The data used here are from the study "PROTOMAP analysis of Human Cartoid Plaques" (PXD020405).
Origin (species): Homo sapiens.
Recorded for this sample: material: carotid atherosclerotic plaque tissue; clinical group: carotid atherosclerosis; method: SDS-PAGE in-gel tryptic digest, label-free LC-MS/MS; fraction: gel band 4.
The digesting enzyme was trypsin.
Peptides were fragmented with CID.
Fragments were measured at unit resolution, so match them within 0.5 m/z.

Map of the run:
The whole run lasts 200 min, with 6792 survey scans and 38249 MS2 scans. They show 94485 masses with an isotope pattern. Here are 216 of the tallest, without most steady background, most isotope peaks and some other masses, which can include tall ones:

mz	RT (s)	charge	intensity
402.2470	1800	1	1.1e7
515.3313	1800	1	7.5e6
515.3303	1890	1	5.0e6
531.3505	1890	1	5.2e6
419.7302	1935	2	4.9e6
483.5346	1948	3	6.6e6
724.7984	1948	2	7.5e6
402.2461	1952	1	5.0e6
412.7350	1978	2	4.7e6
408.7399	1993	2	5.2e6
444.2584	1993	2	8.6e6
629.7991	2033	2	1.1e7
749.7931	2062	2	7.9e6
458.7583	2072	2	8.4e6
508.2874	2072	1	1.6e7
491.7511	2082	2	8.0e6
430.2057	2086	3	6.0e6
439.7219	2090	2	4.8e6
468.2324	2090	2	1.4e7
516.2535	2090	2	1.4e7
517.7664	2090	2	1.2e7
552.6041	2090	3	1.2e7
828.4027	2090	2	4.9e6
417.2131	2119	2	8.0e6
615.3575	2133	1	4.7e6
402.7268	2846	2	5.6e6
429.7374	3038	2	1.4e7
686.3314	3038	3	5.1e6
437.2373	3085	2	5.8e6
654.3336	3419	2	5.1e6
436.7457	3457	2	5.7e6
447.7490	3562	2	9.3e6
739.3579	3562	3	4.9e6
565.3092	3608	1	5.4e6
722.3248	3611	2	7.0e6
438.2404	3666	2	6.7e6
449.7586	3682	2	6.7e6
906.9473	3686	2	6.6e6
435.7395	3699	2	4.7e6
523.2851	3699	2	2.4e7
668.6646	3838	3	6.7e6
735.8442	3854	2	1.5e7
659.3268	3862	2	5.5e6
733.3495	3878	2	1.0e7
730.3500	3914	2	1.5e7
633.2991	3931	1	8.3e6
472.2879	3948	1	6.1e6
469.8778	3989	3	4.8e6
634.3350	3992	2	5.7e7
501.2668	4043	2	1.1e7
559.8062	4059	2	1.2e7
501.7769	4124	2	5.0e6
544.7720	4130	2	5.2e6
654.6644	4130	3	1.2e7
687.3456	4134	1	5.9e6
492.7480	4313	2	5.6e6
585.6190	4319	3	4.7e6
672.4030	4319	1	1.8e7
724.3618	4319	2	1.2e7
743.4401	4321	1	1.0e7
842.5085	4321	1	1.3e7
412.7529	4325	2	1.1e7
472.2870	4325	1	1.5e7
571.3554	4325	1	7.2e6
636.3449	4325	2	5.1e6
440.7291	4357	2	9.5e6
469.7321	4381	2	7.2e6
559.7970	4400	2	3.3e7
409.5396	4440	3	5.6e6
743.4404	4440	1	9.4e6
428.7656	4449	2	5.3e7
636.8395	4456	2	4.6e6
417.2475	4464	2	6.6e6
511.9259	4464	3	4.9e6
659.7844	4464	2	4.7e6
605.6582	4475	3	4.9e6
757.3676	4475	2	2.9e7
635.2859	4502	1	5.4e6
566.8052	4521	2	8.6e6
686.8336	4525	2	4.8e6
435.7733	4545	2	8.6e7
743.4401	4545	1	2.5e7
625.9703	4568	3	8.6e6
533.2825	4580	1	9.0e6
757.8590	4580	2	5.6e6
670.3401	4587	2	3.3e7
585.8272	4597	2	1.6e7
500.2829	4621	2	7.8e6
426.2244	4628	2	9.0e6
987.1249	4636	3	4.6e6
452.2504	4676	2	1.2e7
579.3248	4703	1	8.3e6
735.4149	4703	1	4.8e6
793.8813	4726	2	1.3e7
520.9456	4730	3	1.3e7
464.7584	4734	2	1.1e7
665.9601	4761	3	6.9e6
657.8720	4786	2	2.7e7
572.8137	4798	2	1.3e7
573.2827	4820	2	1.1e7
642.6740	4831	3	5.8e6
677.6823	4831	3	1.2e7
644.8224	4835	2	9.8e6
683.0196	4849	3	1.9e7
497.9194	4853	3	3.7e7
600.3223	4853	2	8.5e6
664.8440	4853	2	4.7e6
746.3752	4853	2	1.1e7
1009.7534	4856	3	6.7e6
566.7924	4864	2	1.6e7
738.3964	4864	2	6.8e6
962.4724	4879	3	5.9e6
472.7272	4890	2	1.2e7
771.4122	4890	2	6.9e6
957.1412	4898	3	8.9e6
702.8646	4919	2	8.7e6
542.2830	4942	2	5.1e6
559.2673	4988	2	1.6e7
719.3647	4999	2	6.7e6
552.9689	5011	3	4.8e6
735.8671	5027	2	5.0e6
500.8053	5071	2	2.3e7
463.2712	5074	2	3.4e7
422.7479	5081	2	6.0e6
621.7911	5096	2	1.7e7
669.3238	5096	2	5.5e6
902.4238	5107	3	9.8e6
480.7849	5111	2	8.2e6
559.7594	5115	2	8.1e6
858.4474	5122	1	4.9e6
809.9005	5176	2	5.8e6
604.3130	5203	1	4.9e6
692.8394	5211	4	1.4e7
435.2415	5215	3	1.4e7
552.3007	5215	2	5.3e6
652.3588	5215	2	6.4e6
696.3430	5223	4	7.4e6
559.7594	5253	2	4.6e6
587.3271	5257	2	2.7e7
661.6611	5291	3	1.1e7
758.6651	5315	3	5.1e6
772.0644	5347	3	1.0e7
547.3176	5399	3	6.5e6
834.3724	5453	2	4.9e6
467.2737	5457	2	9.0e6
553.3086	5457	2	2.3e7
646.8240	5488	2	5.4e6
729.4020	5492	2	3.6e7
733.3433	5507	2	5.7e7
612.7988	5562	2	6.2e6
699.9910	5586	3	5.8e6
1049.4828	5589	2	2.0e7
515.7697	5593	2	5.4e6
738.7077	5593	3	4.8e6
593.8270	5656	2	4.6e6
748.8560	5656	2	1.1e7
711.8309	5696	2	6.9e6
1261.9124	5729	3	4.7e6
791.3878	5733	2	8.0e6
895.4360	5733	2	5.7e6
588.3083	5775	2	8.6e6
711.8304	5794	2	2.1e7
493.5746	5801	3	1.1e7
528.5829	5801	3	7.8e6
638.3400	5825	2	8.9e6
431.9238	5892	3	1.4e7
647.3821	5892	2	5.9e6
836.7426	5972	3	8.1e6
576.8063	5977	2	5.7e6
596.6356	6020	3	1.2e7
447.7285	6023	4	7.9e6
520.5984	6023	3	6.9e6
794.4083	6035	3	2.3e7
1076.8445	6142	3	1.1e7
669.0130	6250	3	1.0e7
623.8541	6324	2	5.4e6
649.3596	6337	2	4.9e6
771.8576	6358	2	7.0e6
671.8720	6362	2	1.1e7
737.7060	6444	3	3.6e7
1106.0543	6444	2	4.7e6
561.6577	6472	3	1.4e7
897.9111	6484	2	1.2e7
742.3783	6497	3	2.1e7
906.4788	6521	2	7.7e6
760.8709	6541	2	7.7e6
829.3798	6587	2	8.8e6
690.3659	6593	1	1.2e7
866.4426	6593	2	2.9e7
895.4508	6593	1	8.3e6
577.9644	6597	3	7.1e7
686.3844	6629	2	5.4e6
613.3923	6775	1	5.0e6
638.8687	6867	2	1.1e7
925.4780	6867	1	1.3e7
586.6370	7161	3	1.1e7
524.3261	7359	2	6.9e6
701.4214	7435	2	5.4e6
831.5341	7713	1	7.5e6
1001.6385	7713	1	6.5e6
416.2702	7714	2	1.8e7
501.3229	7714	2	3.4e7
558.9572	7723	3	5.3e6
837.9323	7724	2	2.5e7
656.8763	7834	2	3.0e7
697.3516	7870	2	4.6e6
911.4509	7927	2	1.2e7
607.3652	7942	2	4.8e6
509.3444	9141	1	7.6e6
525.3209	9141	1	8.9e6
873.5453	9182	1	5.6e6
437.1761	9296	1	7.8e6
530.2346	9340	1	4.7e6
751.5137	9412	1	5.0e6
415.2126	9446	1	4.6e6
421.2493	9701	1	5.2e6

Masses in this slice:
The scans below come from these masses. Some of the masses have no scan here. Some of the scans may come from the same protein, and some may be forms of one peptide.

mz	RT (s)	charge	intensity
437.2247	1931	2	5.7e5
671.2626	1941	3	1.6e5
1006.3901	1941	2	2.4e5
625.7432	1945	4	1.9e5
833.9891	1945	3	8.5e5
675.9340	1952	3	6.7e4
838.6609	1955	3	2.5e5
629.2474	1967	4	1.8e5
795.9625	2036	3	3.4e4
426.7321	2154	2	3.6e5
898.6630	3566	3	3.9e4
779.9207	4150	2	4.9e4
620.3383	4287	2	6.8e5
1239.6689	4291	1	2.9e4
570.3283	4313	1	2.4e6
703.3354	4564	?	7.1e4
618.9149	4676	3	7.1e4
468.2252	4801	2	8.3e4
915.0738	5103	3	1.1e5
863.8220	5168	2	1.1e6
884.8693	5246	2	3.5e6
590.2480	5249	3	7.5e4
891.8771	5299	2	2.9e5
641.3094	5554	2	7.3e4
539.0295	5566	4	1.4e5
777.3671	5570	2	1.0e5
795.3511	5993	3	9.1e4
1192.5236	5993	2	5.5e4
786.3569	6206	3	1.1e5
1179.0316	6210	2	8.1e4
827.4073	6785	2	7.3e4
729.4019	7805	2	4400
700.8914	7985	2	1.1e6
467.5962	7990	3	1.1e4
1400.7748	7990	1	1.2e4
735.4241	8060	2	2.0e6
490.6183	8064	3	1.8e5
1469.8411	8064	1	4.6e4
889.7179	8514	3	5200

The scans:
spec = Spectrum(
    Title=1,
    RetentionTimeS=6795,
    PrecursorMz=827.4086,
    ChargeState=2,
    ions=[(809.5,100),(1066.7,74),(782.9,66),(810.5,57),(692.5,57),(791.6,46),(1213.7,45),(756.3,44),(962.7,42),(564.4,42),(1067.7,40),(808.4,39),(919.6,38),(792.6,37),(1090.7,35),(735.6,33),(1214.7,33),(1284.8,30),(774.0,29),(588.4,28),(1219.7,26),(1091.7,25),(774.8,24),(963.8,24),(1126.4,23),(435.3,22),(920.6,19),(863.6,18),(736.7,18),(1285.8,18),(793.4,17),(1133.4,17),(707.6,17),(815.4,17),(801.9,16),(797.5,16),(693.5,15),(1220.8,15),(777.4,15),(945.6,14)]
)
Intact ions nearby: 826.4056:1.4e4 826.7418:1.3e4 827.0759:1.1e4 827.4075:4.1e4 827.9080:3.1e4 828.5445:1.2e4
Peak labels: y3 at 435.3, y4 at 564.4, b6 at 588.4, y5 at 692.5, y5 iso1 at 693.5, b7 at 735.6, b7 iso1 at 736.7, y6 at 791.6, b8 at 863.6, y7 at 919.6, y7 iso1 at 920.6, b9-NH3 at 945.6, b9 at 962.7, b9 iso1 at 963.8, y8 at 1066.7, y8 iso1 at 1067.7, b10 at 1090.7, b10 iso1 at 1091.7, y9 at 1213.7, y9 iso1 at 1214.7, b11 at 1219.7, b11 iso1 at 1220.8, y10 at 1284.8, y10 iso1 at 1285.8
Best match: AGLQAFFQVQEC(pam)NK (moderate)

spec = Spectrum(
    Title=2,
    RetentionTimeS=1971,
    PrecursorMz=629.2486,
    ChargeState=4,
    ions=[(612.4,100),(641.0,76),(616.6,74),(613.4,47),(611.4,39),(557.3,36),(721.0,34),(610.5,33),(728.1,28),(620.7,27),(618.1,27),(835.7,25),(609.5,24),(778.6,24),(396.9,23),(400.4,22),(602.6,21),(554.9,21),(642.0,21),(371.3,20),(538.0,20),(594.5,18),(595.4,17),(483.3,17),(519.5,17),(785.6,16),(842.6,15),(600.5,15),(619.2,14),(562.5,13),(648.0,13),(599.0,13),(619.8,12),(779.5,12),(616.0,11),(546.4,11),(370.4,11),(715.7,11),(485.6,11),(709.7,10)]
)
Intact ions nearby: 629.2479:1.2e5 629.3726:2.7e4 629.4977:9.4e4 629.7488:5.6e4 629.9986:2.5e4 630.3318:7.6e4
Peak labels: b3 at 371.3, b9++ at 538.0, y9++ at 554.9, y14+++ at 557.3, y10++ at 612.4, y11++ at 641.0, y12++ at 721.0, y13++ at 778.6, y14++ at 835.7
Best match: KLEC(pam)NGENDC(cam)GDNSDERDC(cam)GR (moderate)

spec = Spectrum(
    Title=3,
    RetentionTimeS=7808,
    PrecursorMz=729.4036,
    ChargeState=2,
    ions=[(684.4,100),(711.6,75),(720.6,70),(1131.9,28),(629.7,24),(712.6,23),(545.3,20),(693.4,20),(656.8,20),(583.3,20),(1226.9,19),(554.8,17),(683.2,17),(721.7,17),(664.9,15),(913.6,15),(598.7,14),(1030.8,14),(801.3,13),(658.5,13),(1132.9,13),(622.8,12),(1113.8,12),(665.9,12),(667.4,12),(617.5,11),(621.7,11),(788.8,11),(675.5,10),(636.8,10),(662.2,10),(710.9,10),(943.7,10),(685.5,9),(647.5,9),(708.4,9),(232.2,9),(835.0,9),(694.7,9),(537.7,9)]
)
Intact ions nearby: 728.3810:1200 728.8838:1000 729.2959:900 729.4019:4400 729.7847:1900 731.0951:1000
Peak labels: y2 at 232.2, y5 at 545.3, y6 at 658.5, prec-H2O++ at 720.6, b9 at 913.6, y8 at 943.7, y9 at 1030.8, b11 at 1113.8, y10 at 1131.9, y10 iso1 at 1132.9, b12 at 1226.9
Best match: AAAITSD(cam)ILEALGR (moderate)

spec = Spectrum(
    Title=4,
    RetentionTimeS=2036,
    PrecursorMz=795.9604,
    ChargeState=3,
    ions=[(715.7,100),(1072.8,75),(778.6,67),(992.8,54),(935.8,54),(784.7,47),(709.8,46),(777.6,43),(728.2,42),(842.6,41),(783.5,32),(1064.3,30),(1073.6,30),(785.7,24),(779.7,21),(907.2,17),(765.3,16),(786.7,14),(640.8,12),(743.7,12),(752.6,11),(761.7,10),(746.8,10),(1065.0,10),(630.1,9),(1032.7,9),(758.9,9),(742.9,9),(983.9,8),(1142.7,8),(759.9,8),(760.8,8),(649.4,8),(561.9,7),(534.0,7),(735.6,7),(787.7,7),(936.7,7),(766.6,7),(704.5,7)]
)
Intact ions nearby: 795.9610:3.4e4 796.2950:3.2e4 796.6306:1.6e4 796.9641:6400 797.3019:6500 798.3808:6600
Peak labels: y14+++ at 561.9, y11++ at 640.8, y18+++ at 715.7, y12++ at 728.2, y14++ at 842.6, y7 or y15++ at 907.2, y17++ at 992.8, y18++ at 1072.8
Best match: LEC(cam)NGENDC(pam)GDNSDERDC(cam)GR (very low)

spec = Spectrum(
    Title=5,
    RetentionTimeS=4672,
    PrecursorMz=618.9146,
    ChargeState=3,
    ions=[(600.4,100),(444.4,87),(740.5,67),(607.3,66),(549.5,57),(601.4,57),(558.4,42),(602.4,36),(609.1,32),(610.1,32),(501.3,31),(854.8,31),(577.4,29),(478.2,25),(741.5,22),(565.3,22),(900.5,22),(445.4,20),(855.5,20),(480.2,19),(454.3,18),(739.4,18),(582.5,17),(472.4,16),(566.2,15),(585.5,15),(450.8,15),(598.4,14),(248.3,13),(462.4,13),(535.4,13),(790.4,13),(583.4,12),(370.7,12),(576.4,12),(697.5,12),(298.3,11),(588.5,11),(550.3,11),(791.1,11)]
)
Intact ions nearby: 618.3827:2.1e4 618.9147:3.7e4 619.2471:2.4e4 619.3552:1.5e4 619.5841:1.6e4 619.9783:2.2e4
Peak labels: y6++ at 450.8, y3 at 462.4, b8++ at 478.2, y7++ at 501.3, b9-H2O++ at 549.5, b9++ at 558.4, b5 at 576.4, y4 at 577.4, b11++ at 697.5, b6 at 739.4, y5 at 740.5, y5 iso1 at 741.5, b12++ at 790.4, b13++ at 854.8, y6 at 900.5
Best match: KE(me)SC(cam)GYDTC(cam)YDWEK (low); K(me)ESC(cam)GYDTC(cam)YDWEK (very low); KESC(cam)GYD(me)TC(cam)YDWEK (very low)
The fragments leave the site open.

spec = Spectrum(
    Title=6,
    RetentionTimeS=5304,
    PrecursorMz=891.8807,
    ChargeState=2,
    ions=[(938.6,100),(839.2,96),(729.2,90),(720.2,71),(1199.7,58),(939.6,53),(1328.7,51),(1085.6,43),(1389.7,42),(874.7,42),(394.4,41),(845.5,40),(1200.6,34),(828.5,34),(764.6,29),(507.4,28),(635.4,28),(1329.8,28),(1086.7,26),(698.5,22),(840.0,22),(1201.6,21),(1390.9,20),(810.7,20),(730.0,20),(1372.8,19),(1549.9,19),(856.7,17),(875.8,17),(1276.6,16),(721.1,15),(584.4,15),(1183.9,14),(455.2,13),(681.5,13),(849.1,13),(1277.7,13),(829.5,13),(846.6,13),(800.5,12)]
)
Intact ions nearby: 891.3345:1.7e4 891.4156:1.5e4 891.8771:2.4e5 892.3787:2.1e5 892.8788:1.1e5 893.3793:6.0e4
Peak labels: y3 at 394.4, b3 at 455.2, y4 at 507.4, b4 at 584.4, y5 at 635.4, b5-NH3 at 681.5, b5 at 698.5, y11++ at 729.2, y6 at 764.6, y12++ at 810.7, b6-NH3 at 828.5, b6-NH3 iso1 at 829.5, b6 at 845.5, b6 iso1 at 846.6, y7 at 938.6, y7 iso1 at 939.6, y8 at 1085.6, y8 iso1 at 1086.7, y9 at 1199.7, y9 iso1 at 1200.6, b9 at 1276.6, b9 iso1 at 1277.7, y10 at 1328.7, y10 iso1 at 1329.8, b10 at 1389.7, b10 iso1 at 1390.9, b11 at 1549.9
Best match: YYQENFC(pam)EQIC(cam)SK (high)

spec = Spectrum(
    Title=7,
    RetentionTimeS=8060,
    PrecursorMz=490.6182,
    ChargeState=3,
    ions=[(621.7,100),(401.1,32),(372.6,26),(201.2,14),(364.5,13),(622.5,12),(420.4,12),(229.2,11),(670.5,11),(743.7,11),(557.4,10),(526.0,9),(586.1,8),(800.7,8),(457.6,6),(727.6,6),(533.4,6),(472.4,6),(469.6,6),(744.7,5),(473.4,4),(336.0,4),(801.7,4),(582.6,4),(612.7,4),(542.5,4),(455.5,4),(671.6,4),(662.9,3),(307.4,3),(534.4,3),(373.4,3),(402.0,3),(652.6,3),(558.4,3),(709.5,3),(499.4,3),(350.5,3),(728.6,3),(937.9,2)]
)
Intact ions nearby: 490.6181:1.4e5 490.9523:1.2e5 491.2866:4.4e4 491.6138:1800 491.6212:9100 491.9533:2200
Peak labels: a2 at 201.2, b2 at 229.2, y2 at 307.4, b7++ at 336.0, b8++ at 364.5, y6++ at 372.6, y7++ at 401.1, y3 at 420.4, y8++ at 457.6, b10++ at 469.6, b11++ at 526.0, y4 at 533.4, y4 iso1 at 534.4, y10++ at 542.5, b6 at 557.4, b6 iso1 at 558.4, b12++ at 582.6, y11++ at 586.1, y12++ at 621.7, b7 at 670.5, b7 iso1 at 671.6, b8-H2O at 709.5, b8 at 727.6, b8 iso1 at 728.6, y6 at 743.7, y6 iso1 at 744.7, y7 at 800.7, y7 iso1 at 801.7, b10 at 937.9
Best match: DIASGLIGPLIIC(cam)K (very high)

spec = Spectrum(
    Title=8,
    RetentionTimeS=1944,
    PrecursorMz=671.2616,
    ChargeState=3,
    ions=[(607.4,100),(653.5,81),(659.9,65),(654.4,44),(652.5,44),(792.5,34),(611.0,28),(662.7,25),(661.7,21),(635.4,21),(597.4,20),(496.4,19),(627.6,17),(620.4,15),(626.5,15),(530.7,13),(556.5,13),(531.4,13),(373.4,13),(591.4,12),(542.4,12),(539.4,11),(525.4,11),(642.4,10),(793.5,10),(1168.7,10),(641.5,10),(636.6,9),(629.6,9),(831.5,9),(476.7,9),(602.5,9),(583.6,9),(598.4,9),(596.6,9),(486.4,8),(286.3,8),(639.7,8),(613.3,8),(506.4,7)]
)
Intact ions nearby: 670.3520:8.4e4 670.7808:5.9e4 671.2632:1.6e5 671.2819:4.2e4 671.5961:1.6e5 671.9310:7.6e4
Peak labels: y2-H2O at 286.3, y8++ at 476.7, y4 at 506.4, y9-H2O++ at 525.4, b9++ at 530.7, b4 at 531.4, y10++ at 591.4, b10++ at 611.0, y5 at 620.4, b5-H2O at 627.6, b11++ at 639.7, y7 at 792.5, y7 iso1 at 793.5, b7 at 831.5
Best match: KLEC(cam)NGENDC(cam)GDNSDER (high)

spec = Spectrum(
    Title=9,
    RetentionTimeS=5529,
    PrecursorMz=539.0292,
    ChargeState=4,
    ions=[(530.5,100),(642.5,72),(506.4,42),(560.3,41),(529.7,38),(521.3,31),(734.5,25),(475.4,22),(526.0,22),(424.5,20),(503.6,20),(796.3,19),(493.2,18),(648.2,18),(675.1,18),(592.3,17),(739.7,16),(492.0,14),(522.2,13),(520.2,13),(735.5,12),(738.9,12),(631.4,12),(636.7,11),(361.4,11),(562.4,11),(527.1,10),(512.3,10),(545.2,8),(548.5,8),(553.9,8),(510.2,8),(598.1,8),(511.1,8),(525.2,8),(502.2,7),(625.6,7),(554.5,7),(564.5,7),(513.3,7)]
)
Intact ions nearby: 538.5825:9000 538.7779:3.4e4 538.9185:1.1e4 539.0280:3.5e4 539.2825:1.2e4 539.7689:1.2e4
Peak labels: y8++ at 475.4, b10++ at 529.7, b5 at 562.4, y14++ at 796.3
Best match: TFLEALPEGVFVFLNEGDR (moderate)

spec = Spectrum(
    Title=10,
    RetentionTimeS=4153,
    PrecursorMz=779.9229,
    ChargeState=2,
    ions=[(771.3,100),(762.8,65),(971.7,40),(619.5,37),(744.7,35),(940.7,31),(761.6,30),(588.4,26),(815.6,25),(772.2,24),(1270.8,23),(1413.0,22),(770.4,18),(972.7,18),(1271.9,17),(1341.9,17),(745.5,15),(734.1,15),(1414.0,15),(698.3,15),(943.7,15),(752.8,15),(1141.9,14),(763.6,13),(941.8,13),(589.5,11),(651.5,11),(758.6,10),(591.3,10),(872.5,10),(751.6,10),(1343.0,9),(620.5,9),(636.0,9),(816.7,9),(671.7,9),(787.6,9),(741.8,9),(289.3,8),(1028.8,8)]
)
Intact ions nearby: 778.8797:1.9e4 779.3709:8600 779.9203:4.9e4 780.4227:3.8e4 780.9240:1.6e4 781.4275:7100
Peak labels: y3 at 289.3, y6 at 588.4, y6 iso1 at 589.5, b5 at 619.5, b5 iso1 at 620.5, b12++ at 636.0, b13++ at 671.7, y8 at 744.7, y8 iso1 at 745.5, prec-H2O++ at 771.3, a7 at 787.6, b7 at 815.6, b7 iso1 at 816.7, b8 at 872.5, y10 at 940.7, y10 iso1 at 941.8, a9 at 943.7, b9 at 971.7, b9 iso1 at 972.7, b10 at 1028.8, b11 at 1141.9, b12 at 1270.8, b12 iso1 at 1271.9, b13 at 1341.9, b13 iso1 at 1343.0, b14 at 1413.0, b14 iso1 at 1414.0
Best match: YRGNQPVGVGLEAAK (very high)

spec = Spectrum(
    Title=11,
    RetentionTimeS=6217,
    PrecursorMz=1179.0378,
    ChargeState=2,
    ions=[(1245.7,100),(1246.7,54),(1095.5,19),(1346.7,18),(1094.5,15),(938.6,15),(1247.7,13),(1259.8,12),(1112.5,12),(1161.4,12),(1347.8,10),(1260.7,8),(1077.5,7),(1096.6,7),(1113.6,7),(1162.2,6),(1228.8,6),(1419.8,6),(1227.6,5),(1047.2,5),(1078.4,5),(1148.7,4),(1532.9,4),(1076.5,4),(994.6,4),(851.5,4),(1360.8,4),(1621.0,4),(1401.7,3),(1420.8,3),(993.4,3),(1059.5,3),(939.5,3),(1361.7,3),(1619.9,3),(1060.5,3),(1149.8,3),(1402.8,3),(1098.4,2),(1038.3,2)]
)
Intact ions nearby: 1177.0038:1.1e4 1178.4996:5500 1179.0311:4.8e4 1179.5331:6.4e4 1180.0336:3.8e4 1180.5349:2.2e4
Peak labels: y7 at 851.5, y8 at 938.6, y8 iso1 at 939.5, b8-H2O at 993.4, b8-NH3 at 994.6, y18++ at 1047.2, b9-H2O at 1094.5, b9-NH3 at 1095.5, b9-NH3 iso1 at 1096.6, b9 at 1112.5, b9 iso1 at 1113.6, y10 at 1148.7, y10 iso1 at 1149.8, y11-H2O at 1227.6, y11-NH3 at 1228.8, y11 at 1245.7, y11 iso1 at 1246.7, y12 at 1346.7, y12 iso1 at 1347.8, b12-H2O at 1401.7, b12 at 1419.8, b12 iso1 at 1420.8, y13 at 1532.9, y14 at 1619.9, b14 at 1621.0
Best match: YTC(pam)QGNSWTPPISNSLTC(cam)EK (very low)

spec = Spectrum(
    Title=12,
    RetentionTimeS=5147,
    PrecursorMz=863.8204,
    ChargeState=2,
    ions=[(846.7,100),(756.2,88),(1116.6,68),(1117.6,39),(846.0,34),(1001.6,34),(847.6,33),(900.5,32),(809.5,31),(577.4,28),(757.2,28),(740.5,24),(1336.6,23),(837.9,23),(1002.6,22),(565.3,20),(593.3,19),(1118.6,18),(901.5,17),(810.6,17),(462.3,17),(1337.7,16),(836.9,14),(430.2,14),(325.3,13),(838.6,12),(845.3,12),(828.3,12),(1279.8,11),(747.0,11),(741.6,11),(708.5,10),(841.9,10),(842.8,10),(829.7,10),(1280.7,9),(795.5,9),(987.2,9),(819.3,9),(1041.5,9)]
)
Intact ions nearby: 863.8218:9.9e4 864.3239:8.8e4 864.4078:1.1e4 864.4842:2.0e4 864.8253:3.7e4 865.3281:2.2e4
Peak labels: b4-H2O at 430.2, y3 at 462.3, y4 at 577.4, b5-H2O at 593.3, b6-H2O at 708.5, y5 at 740.5, y5 iso1 at 741.6, b7-H2O at 809.5, b7-H2O iso1 at 810.6, y6 at 900.5, y6 iso1 at 901.5, y7 at 1001.6, y7 iso1 at 1002.6, y8 at 1116.6, y8 iso1 at 1117.6, y9 at 1279.8, y9 iso1 at 1280.7, y10 at 1336.6, y10 iso1 at 1337.7
Best match: E(me)SC(cam)GYDTC(cam)YDWEK (high)

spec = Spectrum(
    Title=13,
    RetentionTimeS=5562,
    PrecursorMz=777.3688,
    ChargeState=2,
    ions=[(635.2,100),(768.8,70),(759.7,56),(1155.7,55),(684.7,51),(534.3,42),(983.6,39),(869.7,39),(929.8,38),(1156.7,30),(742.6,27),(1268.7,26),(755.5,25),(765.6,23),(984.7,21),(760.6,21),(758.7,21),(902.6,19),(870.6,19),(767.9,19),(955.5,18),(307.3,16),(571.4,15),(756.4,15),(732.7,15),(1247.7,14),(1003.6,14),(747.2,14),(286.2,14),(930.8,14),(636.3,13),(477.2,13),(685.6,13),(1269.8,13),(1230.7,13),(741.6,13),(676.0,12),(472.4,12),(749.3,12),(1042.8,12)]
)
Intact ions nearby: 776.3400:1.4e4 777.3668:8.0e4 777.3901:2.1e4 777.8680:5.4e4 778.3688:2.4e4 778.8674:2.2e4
Peak labels: b3 at 286.2, y2 at 307.3, y4 at 477.2, y5 at 534.3, b5 at 571.4, y11++ or y6 at 635.2, y12++ at 684.7, y13++ at 749.3, b7-NH3 at 755.5, b7-NH3 iso1 at 756.4, y7-NH3 at 765.6, prec-H2O++ at 768.8, y8 at 869.7, y8 iso1 at 870.6, b8-NH3 at 902.6, y9 at 983.6, y9 iso1 at 984.7, b9-NH3 at 1003.6, y10 at 1155.7, y10 iso1 at 1156.7, b12-NH3 at 1230.7, b12 at 1247.7, y11 at 1268.7, y11 iso1 at 1269.8
Best match: GEVLD(cam)NSFTGGIC(cam)K (high)

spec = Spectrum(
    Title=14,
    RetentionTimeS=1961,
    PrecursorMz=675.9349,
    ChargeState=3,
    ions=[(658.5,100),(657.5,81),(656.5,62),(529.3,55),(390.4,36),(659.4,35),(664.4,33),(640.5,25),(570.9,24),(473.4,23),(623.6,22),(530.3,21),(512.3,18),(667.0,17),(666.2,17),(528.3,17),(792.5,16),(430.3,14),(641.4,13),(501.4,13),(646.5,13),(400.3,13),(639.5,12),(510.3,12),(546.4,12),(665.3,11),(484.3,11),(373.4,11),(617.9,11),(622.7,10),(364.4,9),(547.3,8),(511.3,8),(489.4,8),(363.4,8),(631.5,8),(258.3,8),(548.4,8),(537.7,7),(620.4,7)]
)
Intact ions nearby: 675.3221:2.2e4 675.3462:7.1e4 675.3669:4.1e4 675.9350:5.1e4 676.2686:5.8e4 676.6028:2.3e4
Peak labels: b4-NH3 at 528.3, b9++ at 537.7, b10++ at 617.9, y5 at 620.4, b11++ at 646.5, y7 at 792.5
Best match: KLEC(pam)NGENDC(cam)GDNSDER (very low)

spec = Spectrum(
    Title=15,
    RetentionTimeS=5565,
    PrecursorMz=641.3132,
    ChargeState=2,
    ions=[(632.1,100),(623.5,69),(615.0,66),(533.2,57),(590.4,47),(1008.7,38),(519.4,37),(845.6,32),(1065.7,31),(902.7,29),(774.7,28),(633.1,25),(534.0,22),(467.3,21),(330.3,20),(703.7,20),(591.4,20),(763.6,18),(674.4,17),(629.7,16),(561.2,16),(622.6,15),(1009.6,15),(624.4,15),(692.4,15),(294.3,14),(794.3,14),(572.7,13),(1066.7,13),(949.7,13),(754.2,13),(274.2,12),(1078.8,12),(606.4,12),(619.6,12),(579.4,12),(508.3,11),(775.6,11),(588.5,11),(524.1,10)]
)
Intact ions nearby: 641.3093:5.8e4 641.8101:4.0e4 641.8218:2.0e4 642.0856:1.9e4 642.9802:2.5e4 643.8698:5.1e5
Peak labels: b5 at 508.3, y3 at 519.4, y9++ at 533.2, b6 at 579.4, y4 at 590.4, y4 iso1 at 591.4, prec-H2O++ at 632.1, b7-H2O at 674.4, b7 at 692.4, y5 at 703.7, b8 at 763.6, y6 at 774.7, y6 iso1 at 775.6, y7 at 845.6, y8 at 902.7, y9 at 1065.7, y9 iso1 at 1066.7
Best match: SEYGAALAWE(cam)K (moderate)

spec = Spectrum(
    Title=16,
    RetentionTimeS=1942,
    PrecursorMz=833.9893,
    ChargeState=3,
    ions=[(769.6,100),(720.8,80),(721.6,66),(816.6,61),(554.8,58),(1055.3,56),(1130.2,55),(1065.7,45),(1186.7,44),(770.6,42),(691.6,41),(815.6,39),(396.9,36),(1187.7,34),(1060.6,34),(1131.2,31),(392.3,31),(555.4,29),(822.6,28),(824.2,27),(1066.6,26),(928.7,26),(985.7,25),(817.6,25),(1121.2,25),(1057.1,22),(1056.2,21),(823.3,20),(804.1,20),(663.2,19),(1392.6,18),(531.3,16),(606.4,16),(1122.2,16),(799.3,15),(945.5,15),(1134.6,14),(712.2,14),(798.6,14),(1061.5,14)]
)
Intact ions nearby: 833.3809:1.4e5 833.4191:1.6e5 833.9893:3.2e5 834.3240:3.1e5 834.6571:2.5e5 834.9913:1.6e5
Peak labels: y3 at 392.3, y6++ at 396.9, b4 at 531.3, y9++ at 554.8, y5 at 663.2, y12++ at 720.8, y16++ at 928.7, b8 at 945.5, y17++ at 985.7, b18++ at 1055.3, b9 at 1060.6, b9 iso1 at 1061.5, y18++ at 1065.7, y19++ at 1130.2, y20++ at 1186.7, b12 at 1392.6
Best match: KLEC(cam)NGENDC(cam)GDNSDERDC(cam)GR (very high)

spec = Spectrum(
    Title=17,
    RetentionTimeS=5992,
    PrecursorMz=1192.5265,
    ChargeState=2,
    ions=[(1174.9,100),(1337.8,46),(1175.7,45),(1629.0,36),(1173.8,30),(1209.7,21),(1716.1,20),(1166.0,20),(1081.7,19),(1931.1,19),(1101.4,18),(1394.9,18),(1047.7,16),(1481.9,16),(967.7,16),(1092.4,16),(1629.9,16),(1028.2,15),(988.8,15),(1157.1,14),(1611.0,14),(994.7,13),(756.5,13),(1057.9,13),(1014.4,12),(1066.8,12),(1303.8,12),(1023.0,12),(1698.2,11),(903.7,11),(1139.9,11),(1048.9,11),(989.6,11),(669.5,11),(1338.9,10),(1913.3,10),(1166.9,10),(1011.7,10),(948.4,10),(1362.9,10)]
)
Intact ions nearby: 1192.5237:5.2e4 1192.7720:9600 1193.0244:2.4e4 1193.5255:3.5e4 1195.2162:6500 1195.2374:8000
Peak labels: y7 at 669.5, y8 at 756.5, y9 at 903.7, b9 at 967.7, b19++ at 994.7, y20++ at 1028.2, y11 at 1047.7, b21++ at 1066.8, b10 at 1081.7, y12 at 1175.7, b11 at 1209.7, y13 at 1303.8, b12 at 1337.8, b12 iso1 at 1338.9, b13 at 1394.9, b14 at 1481.9, b15-H2O at 1611.0, b15 at 1629.0, b15 iso1 at 1629.9, b16 at 1716.1, b18 at 1931.1
Best match: DLTSLGHNENQQGSFSSQGGSSF (very high)

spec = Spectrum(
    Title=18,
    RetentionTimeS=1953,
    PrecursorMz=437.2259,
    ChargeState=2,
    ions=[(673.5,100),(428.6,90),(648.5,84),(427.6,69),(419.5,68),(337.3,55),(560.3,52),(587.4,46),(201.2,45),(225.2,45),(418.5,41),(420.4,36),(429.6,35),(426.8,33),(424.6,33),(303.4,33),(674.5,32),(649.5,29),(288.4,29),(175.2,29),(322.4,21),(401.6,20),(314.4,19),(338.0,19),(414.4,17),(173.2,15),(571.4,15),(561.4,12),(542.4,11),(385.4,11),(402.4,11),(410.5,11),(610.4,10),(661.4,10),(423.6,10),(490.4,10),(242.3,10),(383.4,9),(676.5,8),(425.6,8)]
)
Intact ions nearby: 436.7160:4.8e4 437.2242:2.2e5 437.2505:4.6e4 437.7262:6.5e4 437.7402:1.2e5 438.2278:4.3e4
Peak labels: a2 at 173.2, y1 at 175.2, b2 at 201.2, y3 at 303.4, b3 at 314.4, y6++ at 337.3, prec-H2O++ at 428.6, y5-H2O at 542.4, y5 at 560.3, y5 iso1 at 561.4, b5 at 571.4, b6-H2O at 610.4, y6 at 673.5, y6 iso1 at 674.5
Best match: AELQEGAR (moderate)

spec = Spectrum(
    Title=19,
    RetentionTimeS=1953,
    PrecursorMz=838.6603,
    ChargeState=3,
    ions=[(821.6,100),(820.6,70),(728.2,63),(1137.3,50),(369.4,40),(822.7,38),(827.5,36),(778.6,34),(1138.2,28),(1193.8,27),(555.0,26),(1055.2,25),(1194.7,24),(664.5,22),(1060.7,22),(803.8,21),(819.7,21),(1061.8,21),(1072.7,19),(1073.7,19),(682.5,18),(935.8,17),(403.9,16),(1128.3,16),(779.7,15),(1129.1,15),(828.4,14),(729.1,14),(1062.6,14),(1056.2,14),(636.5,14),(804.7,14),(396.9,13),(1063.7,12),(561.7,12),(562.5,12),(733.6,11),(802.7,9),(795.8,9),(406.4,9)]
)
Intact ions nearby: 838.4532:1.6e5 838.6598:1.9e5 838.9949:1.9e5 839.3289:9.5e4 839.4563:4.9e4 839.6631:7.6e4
Peak labels: y6++ at 396.9, y9++ at 555.0, y12++ at 728.2, y16++ at 935.8, y18++ at 1072.7, y19++ at 1137.3, y20++ at 1193.8
Best match: KLEC(cam)NGENDC(pam)GDNSDERDC(cam)GR (very low)

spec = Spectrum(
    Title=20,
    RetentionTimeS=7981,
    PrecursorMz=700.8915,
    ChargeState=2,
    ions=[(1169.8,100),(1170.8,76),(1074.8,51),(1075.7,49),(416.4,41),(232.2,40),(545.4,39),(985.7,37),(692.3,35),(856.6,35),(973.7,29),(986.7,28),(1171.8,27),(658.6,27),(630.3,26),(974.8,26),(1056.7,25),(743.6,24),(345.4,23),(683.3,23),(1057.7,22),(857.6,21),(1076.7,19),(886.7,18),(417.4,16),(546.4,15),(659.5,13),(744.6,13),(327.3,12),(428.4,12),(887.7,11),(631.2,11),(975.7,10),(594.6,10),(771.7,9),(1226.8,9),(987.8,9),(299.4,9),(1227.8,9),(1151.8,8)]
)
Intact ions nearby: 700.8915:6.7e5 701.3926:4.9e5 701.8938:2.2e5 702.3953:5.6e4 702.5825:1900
Peak labels: y2 at 232.2, a4 at 299.4, b4 at 327.3, y3 at 345.4, y4 at 416.4, y4 iso1 at 417.4, b5 at 428.4, y5 at 545.4, y5 iso1 at 546.4, y11++ at 594.6, y12++ or b7 at 630.3, y6 at 658.6, y6 iso1 at 659.5, prec-H2O++ at 692.3, b8 at 743.6, b8 iso1 at 744.6, y7 at 771.7, b9 at 856.6, b9 iso1 at 857.6, y8 at 886.7, y8 iso1 at 887.7, y9 at 973.7, b10 at 985.7, b10 iso1 at 986.7, b11 at 1056.7, y10 at 1074.8, b12-H2O at 1151.8, b12 at 1169.8, b12 iso1 at 1170.8, b13 at 1226.8, b13 iso1 at 1227.8
Best match: AAAITSDILEALGR (very high)

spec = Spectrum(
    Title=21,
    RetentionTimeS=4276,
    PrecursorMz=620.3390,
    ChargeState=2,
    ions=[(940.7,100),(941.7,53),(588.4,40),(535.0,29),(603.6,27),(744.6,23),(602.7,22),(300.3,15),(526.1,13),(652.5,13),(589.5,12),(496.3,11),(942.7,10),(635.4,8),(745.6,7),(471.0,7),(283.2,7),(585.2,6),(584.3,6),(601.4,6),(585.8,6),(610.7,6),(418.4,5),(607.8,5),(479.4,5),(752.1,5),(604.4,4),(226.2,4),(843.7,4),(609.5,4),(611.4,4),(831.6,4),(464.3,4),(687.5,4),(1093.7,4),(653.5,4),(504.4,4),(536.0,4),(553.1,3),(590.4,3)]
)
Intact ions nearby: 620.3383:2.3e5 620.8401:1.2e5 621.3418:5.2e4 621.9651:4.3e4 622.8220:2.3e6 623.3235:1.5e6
Compared with scan 10, this peptide measures about 319.17 Da lighter. Recurring here: scan 10's y6, y8 and y10. Shifted by that mass: scan 10's b5 to 300.3 (b3 here), b7 to 496.3 (b5 here), b9 to 652.5 (b7 here), b14 to 1093.7 (b12 here).
Peak labels: b3-NH3 at 283.2, b3 at 300.3, y4 at 418.4, y10++ at 471.0, b5-NH3 at 479.4, b5 at 496.3, y11-H2O++ at 526.1, y11++ at 535.0, y6 at 588.4, y6 iso1 at 589.5, prec-H2O++ at 611.4, b7-NH3 at 635.4, b7 at 652.5, b7 iso1 at 653.5, y7 at 687.5, y8 at 744.6, y8 iso1 at 745.6, y9 at 843.7, y10 at 940.7, y10 iso1 at 941.7, b12 at 1093.7
Best match: GNQPVGVGLEAAK (very high)

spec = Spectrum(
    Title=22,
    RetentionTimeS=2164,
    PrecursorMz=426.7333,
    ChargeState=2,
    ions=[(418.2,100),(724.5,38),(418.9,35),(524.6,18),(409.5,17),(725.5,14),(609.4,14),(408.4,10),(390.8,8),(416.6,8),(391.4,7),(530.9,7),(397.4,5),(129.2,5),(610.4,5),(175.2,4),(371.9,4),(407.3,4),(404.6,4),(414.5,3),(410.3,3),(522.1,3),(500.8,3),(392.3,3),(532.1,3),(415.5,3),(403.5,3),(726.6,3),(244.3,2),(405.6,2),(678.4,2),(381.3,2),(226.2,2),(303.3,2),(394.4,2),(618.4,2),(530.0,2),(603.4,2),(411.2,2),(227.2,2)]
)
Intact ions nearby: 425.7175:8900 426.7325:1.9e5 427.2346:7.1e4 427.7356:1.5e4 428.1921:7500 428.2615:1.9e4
Peak labels: y1 at 175.2, b2-H2O at 226.2, b2 at 244.3, a3 at 303.3, y5 at 609.4, y5 iso1 at 610.4, b6 at 678.4, y6 at 724.5, y6 iso1 at 725.5
Best match: KDSSFIR (very high)

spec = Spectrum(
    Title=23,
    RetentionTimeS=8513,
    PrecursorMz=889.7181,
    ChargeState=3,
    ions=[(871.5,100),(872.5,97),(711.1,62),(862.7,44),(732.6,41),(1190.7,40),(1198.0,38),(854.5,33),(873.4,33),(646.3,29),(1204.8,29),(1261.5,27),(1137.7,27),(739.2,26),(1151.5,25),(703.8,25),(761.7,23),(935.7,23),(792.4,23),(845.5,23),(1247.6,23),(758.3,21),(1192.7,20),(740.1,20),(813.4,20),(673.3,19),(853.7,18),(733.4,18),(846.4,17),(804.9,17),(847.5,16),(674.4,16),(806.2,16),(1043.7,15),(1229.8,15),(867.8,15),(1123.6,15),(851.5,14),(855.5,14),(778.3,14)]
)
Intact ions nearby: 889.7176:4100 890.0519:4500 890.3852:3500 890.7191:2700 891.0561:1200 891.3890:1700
Peak labels: no ion series assigned
Best match: no peptide assigned

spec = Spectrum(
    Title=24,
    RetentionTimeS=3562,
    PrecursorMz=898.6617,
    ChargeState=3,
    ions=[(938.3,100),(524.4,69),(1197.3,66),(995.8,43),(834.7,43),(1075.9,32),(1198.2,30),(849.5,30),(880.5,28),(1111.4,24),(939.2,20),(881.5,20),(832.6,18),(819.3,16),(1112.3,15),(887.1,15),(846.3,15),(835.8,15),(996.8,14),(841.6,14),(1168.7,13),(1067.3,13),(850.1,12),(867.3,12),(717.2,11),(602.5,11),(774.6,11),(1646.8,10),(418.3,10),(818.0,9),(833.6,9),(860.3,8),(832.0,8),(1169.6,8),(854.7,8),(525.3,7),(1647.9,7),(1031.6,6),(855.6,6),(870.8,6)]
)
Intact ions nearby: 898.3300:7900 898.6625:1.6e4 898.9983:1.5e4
Peak labels: y6++ at 418.3, y8++ at 524.4, y10++ at 602.5, y12++ at 717.2, b15++ or y13++ at 774.6, b8 at 819.3, y14++ at 832.6, y22+++ at 841.6, y23+++ at 860.3, y16++ at 938.3, y17++ at 995.8, b10 at 1031.6, y18++ at 1075.9, y19++ at 1111.4, y20++ at 1168.7, y21++ at 1197.3
Best match: DGQGDAC(cam)DPDDDN(deam)DGVPDDRDNC(cam)R (moderate); DGQGDAC(cam)DPDDDNDGVPDDRDN(deam)C(cam)R (very low)
The fragments leave the site open.

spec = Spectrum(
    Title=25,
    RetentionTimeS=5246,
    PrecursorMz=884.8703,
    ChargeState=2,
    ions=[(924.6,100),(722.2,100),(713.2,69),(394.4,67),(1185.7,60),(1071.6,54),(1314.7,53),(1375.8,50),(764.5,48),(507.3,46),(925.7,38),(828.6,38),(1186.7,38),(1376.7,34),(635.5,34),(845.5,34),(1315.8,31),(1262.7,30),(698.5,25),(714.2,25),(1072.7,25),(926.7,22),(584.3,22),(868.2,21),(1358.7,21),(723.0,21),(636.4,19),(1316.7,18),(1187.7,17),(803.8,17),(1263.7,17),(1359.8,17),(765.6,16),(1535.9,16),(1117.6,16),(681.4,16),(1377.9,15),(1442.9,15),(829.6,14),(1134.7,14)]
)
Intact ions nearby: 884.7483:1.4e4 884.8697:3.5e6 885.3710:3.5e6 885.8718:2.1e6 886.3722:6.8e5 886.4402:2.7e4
Against scan 6, the neutral mass is about 14.02 Da lighter. The peaks in common include scan 6's b4, b5, b6, y3, y4, y5 and y6. Shifted by that mass: that scan's b9 to 1262.7, b10 to 1375.8, y7 to 924.6, y8 to 1071.6, y9 to 1185.7.
Peak labels: y3 at 394.4, y4 at 507.3, b4 at 584.3, y5 at 635.5, b5-NH3 at 681.4, b5 at 698.5, y11++ at 722.2, y6 at 764.5, y6 iso1 at 765.6, y12++ at 803.8, b6 at 845.5, y7 at 924.6, y7 iso1 at 925.7, y8 at 1071.6, y8 iso1 at 1072.7, b8-NH3 at 1117.6, b8 at 1134.7, y9 at 1185.7, y9 iso1 at 1186.7, b9 at 1262.7, b9 iso1 at 1263.7, y10 at 1314.7, y10 iso1 at 1315.8, b10-NH3 at 1358.7, b10-NH3 iso1 at 1359.8, b10 at 1375.8, b10 iso1 at 1376.7, y11 at 1442.9
Best match: YYQENFC(cam)EQIC(cam)SK (very high)

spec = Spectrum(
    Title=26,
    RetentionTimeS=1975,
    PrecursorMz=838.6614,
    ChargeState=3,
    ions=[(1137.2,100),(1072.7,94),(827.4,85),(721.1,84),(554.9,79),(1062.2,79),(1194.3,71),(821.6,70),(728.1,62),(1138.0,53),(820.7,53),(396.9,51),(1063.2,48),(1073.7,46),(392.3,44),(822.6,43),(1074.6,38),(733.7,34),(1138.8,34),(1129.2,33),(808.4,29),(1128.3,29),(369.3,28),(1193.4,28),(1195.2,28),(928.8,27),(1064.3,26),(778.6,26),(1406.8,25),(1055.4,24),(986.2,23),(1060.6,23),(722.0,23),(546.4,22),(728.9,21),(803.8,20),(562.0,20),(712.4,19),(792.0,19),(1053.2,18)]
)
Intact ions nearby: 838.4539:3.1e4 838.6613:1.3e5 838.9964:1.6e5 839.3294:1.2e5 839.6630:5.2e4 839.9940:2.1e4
Peak labels: y3 at 392.3, y6++ at 396.9, y9++ at 554.9, y12++ at 721.1, y13++ at 778.6, b7-H2O at 827.4, y16++ at 928.8, b18++ at 1062.2, y18++ at 1072.7, y19++ at 1137.2, y20++ at 1193.4, b12 at 1406.8
Best match: KLEC(pam)NGENDC(cam)GDNSDERDC(cam)GR (low)

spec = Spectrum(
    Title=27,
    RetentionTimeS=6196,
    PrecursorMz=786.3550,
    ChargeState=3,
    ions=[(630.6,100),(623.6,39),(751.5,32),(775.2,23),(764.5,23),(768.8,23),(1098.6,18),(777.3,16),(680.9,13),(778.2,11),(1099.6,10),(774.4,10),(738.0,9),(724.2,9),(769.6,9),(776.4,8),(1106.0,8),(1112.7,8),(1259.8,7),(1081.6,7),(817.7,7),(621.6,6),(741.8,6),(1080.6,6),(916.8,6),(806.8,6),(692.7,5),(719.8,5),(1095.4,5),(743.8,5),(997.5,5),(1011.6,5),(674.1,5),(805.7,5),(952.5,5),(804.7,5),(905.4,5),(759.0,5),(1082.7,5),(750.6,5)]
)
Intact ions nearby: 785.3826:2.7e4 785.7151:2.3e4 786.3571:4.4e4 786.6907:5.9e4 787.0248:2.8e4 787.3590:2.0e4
Peak labels: y11++ at 630.6, y12++ at 680.9, b6 at 724.2, b13-H2O++ at 738.0, y6 at 751.5, y13++ at 774.4, y14++ at 817.7, y8 at 952.5, b8 at 997.5, b9-H2O at 1080.6, b9-NH3 at 1081.6, b9-NH3 iso1 at 1082.7, b9 at 1098.6, b9 iso1 at 1099.6, y11 at 1259.8
Best match: YTC(cam)QGNSWTPPISNSLTC(cam)E(me)K (very low)

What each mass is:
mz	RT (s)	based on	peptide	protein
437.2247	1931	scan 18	AELQEGAR (uncertain)	APOA1, if the peptide is right
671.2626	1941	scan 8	KLEC(cam)NGENDC(cam)GDNSDER	C6
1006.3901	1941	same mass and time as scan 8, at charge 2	KLEC(cam)NGENDC(cam)GDNSDER	C6
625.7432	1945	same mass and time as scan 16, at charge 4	KLEC(cam)NGENDC(cam)GDNSDERDC(cam)GR	C6
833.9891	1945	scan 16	KLEC(cam)NGENDC(cam)GDNSDERDC(cam)GR	C6
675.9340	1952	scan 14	KLEC(pam)NGENDC(cam)GDNSDER (only a guess)	C6, if the peptide is right
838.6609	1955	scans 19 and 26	KLEC(pam)NGENDC(cam)GDNSDERDC(cam)GR (only a guess)	C6, if the peptide is right
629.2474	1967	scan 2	KLEC(pam)NGENDC(cam)GDNSDERDC(cam)GR (uncertain)	C6, if the peptide is right
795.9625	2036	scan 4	LEC(cam)NGENDC(pam)GDNSDERDC(cam)GR (only a guess)	C6, if the peptide is right
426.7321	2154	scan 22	KDSSFIR	C6
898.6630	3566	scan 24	DGQGDAC(cam)DPDDDN(deam)DGVPDDRDNC(cam)R (site uncertain)	THBS2
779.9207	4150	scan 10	YRGNQPVGVGLEAAK	THBS2
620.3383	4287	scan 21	GNQPVGVGLEAAK	THBS2
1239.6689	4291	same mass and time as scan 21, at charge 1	GNQPVGVGLEAAK	THBS2
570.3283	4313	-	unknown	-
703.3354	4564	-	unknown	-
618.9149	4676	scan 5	KE(me)SC(cam)GYDTC(cam)YDWEK (site uncertain)	C6
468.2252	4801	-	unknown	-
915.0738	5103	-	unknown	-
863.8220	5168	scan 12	E(me)SC(cam)GYDTC(cam)YDWEK	C6
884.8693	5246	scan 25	YYQENFC(cam)EQIC(cam)SK	C6
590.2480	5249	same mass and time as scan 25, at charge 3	YYQENFC(cam)EQIC(cam)SK	C6
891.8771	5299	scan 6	YYQENFC(pam)EQIC(cam)SK	C6
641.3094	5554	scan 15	SEYGAALAWE(cam)K (uncertain)	C6, if the peptide is right
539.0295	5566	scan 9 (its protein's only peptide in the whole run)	TFLEALPEGVFVFLNEGDR (uncertain)	CASP10, if the peptide is right (rests on one peptide)
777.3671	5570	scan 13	GEVLD(cam)NSFTGGIC(cam)K	C6
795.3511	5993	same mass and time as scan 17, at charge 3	DLTSLGHNENQQGSFSSQGGSSF	C6
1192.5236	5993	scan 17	DLTSLGHNENQQGSFSSQGGSSF	C6
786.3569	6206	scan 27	YTC(cam)QGNSWTPPISNSLTC(cam)E(me)K (only a guess)	C6, if the peptide is right
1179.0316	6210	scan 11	YTC(pam)QGNSWTPPISNSLTC(cam)EK (only a guess)	C6, if the peptide is right
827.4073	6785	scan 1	AGLQAFFQVQEC(pam)NK (uncertain)	CP, if the peptide is right
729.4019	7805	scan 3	AAAITSD(cam)ILEALGR (uncertain)	POSTN, if the peptide is right
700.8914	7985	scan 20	AAAITSDILEALGR	POSTN
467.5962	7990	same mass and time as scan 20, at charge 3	AAAITSDILEALGR	POSTN
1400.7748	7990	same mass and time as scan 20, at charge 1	AAAITSDILEALGR	POSTN
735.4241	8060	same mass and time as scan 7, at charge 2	DIASGLIGPLIIC(cam)K	CP
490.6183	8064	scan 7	DIASGLIGPLIIC(cam)K	CP
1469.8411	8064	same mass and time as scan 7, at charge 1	DIASGLIGPLIIC(cam)K	CP
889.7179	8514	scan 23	unknown	-

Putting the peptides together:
- Scans 5, 6, 8, 12, 13, 16, 17, 22 and 25: 8 peptides of Complement component C6 (C6, P13671). These scans cover residues 55-67, 155-175, 206-219, 257-279, 309-315 and 859-872 of its 934 residues. Scans 2, 4, 11, 14, 15, 19, 26 and 27 may belong here too.
- Scans 10, 21 and 24: 3 peptides of Thrombospondin-2 (THBS2, P35442). These scans cover residues 626-640 and 890-913 of its 1172 residues.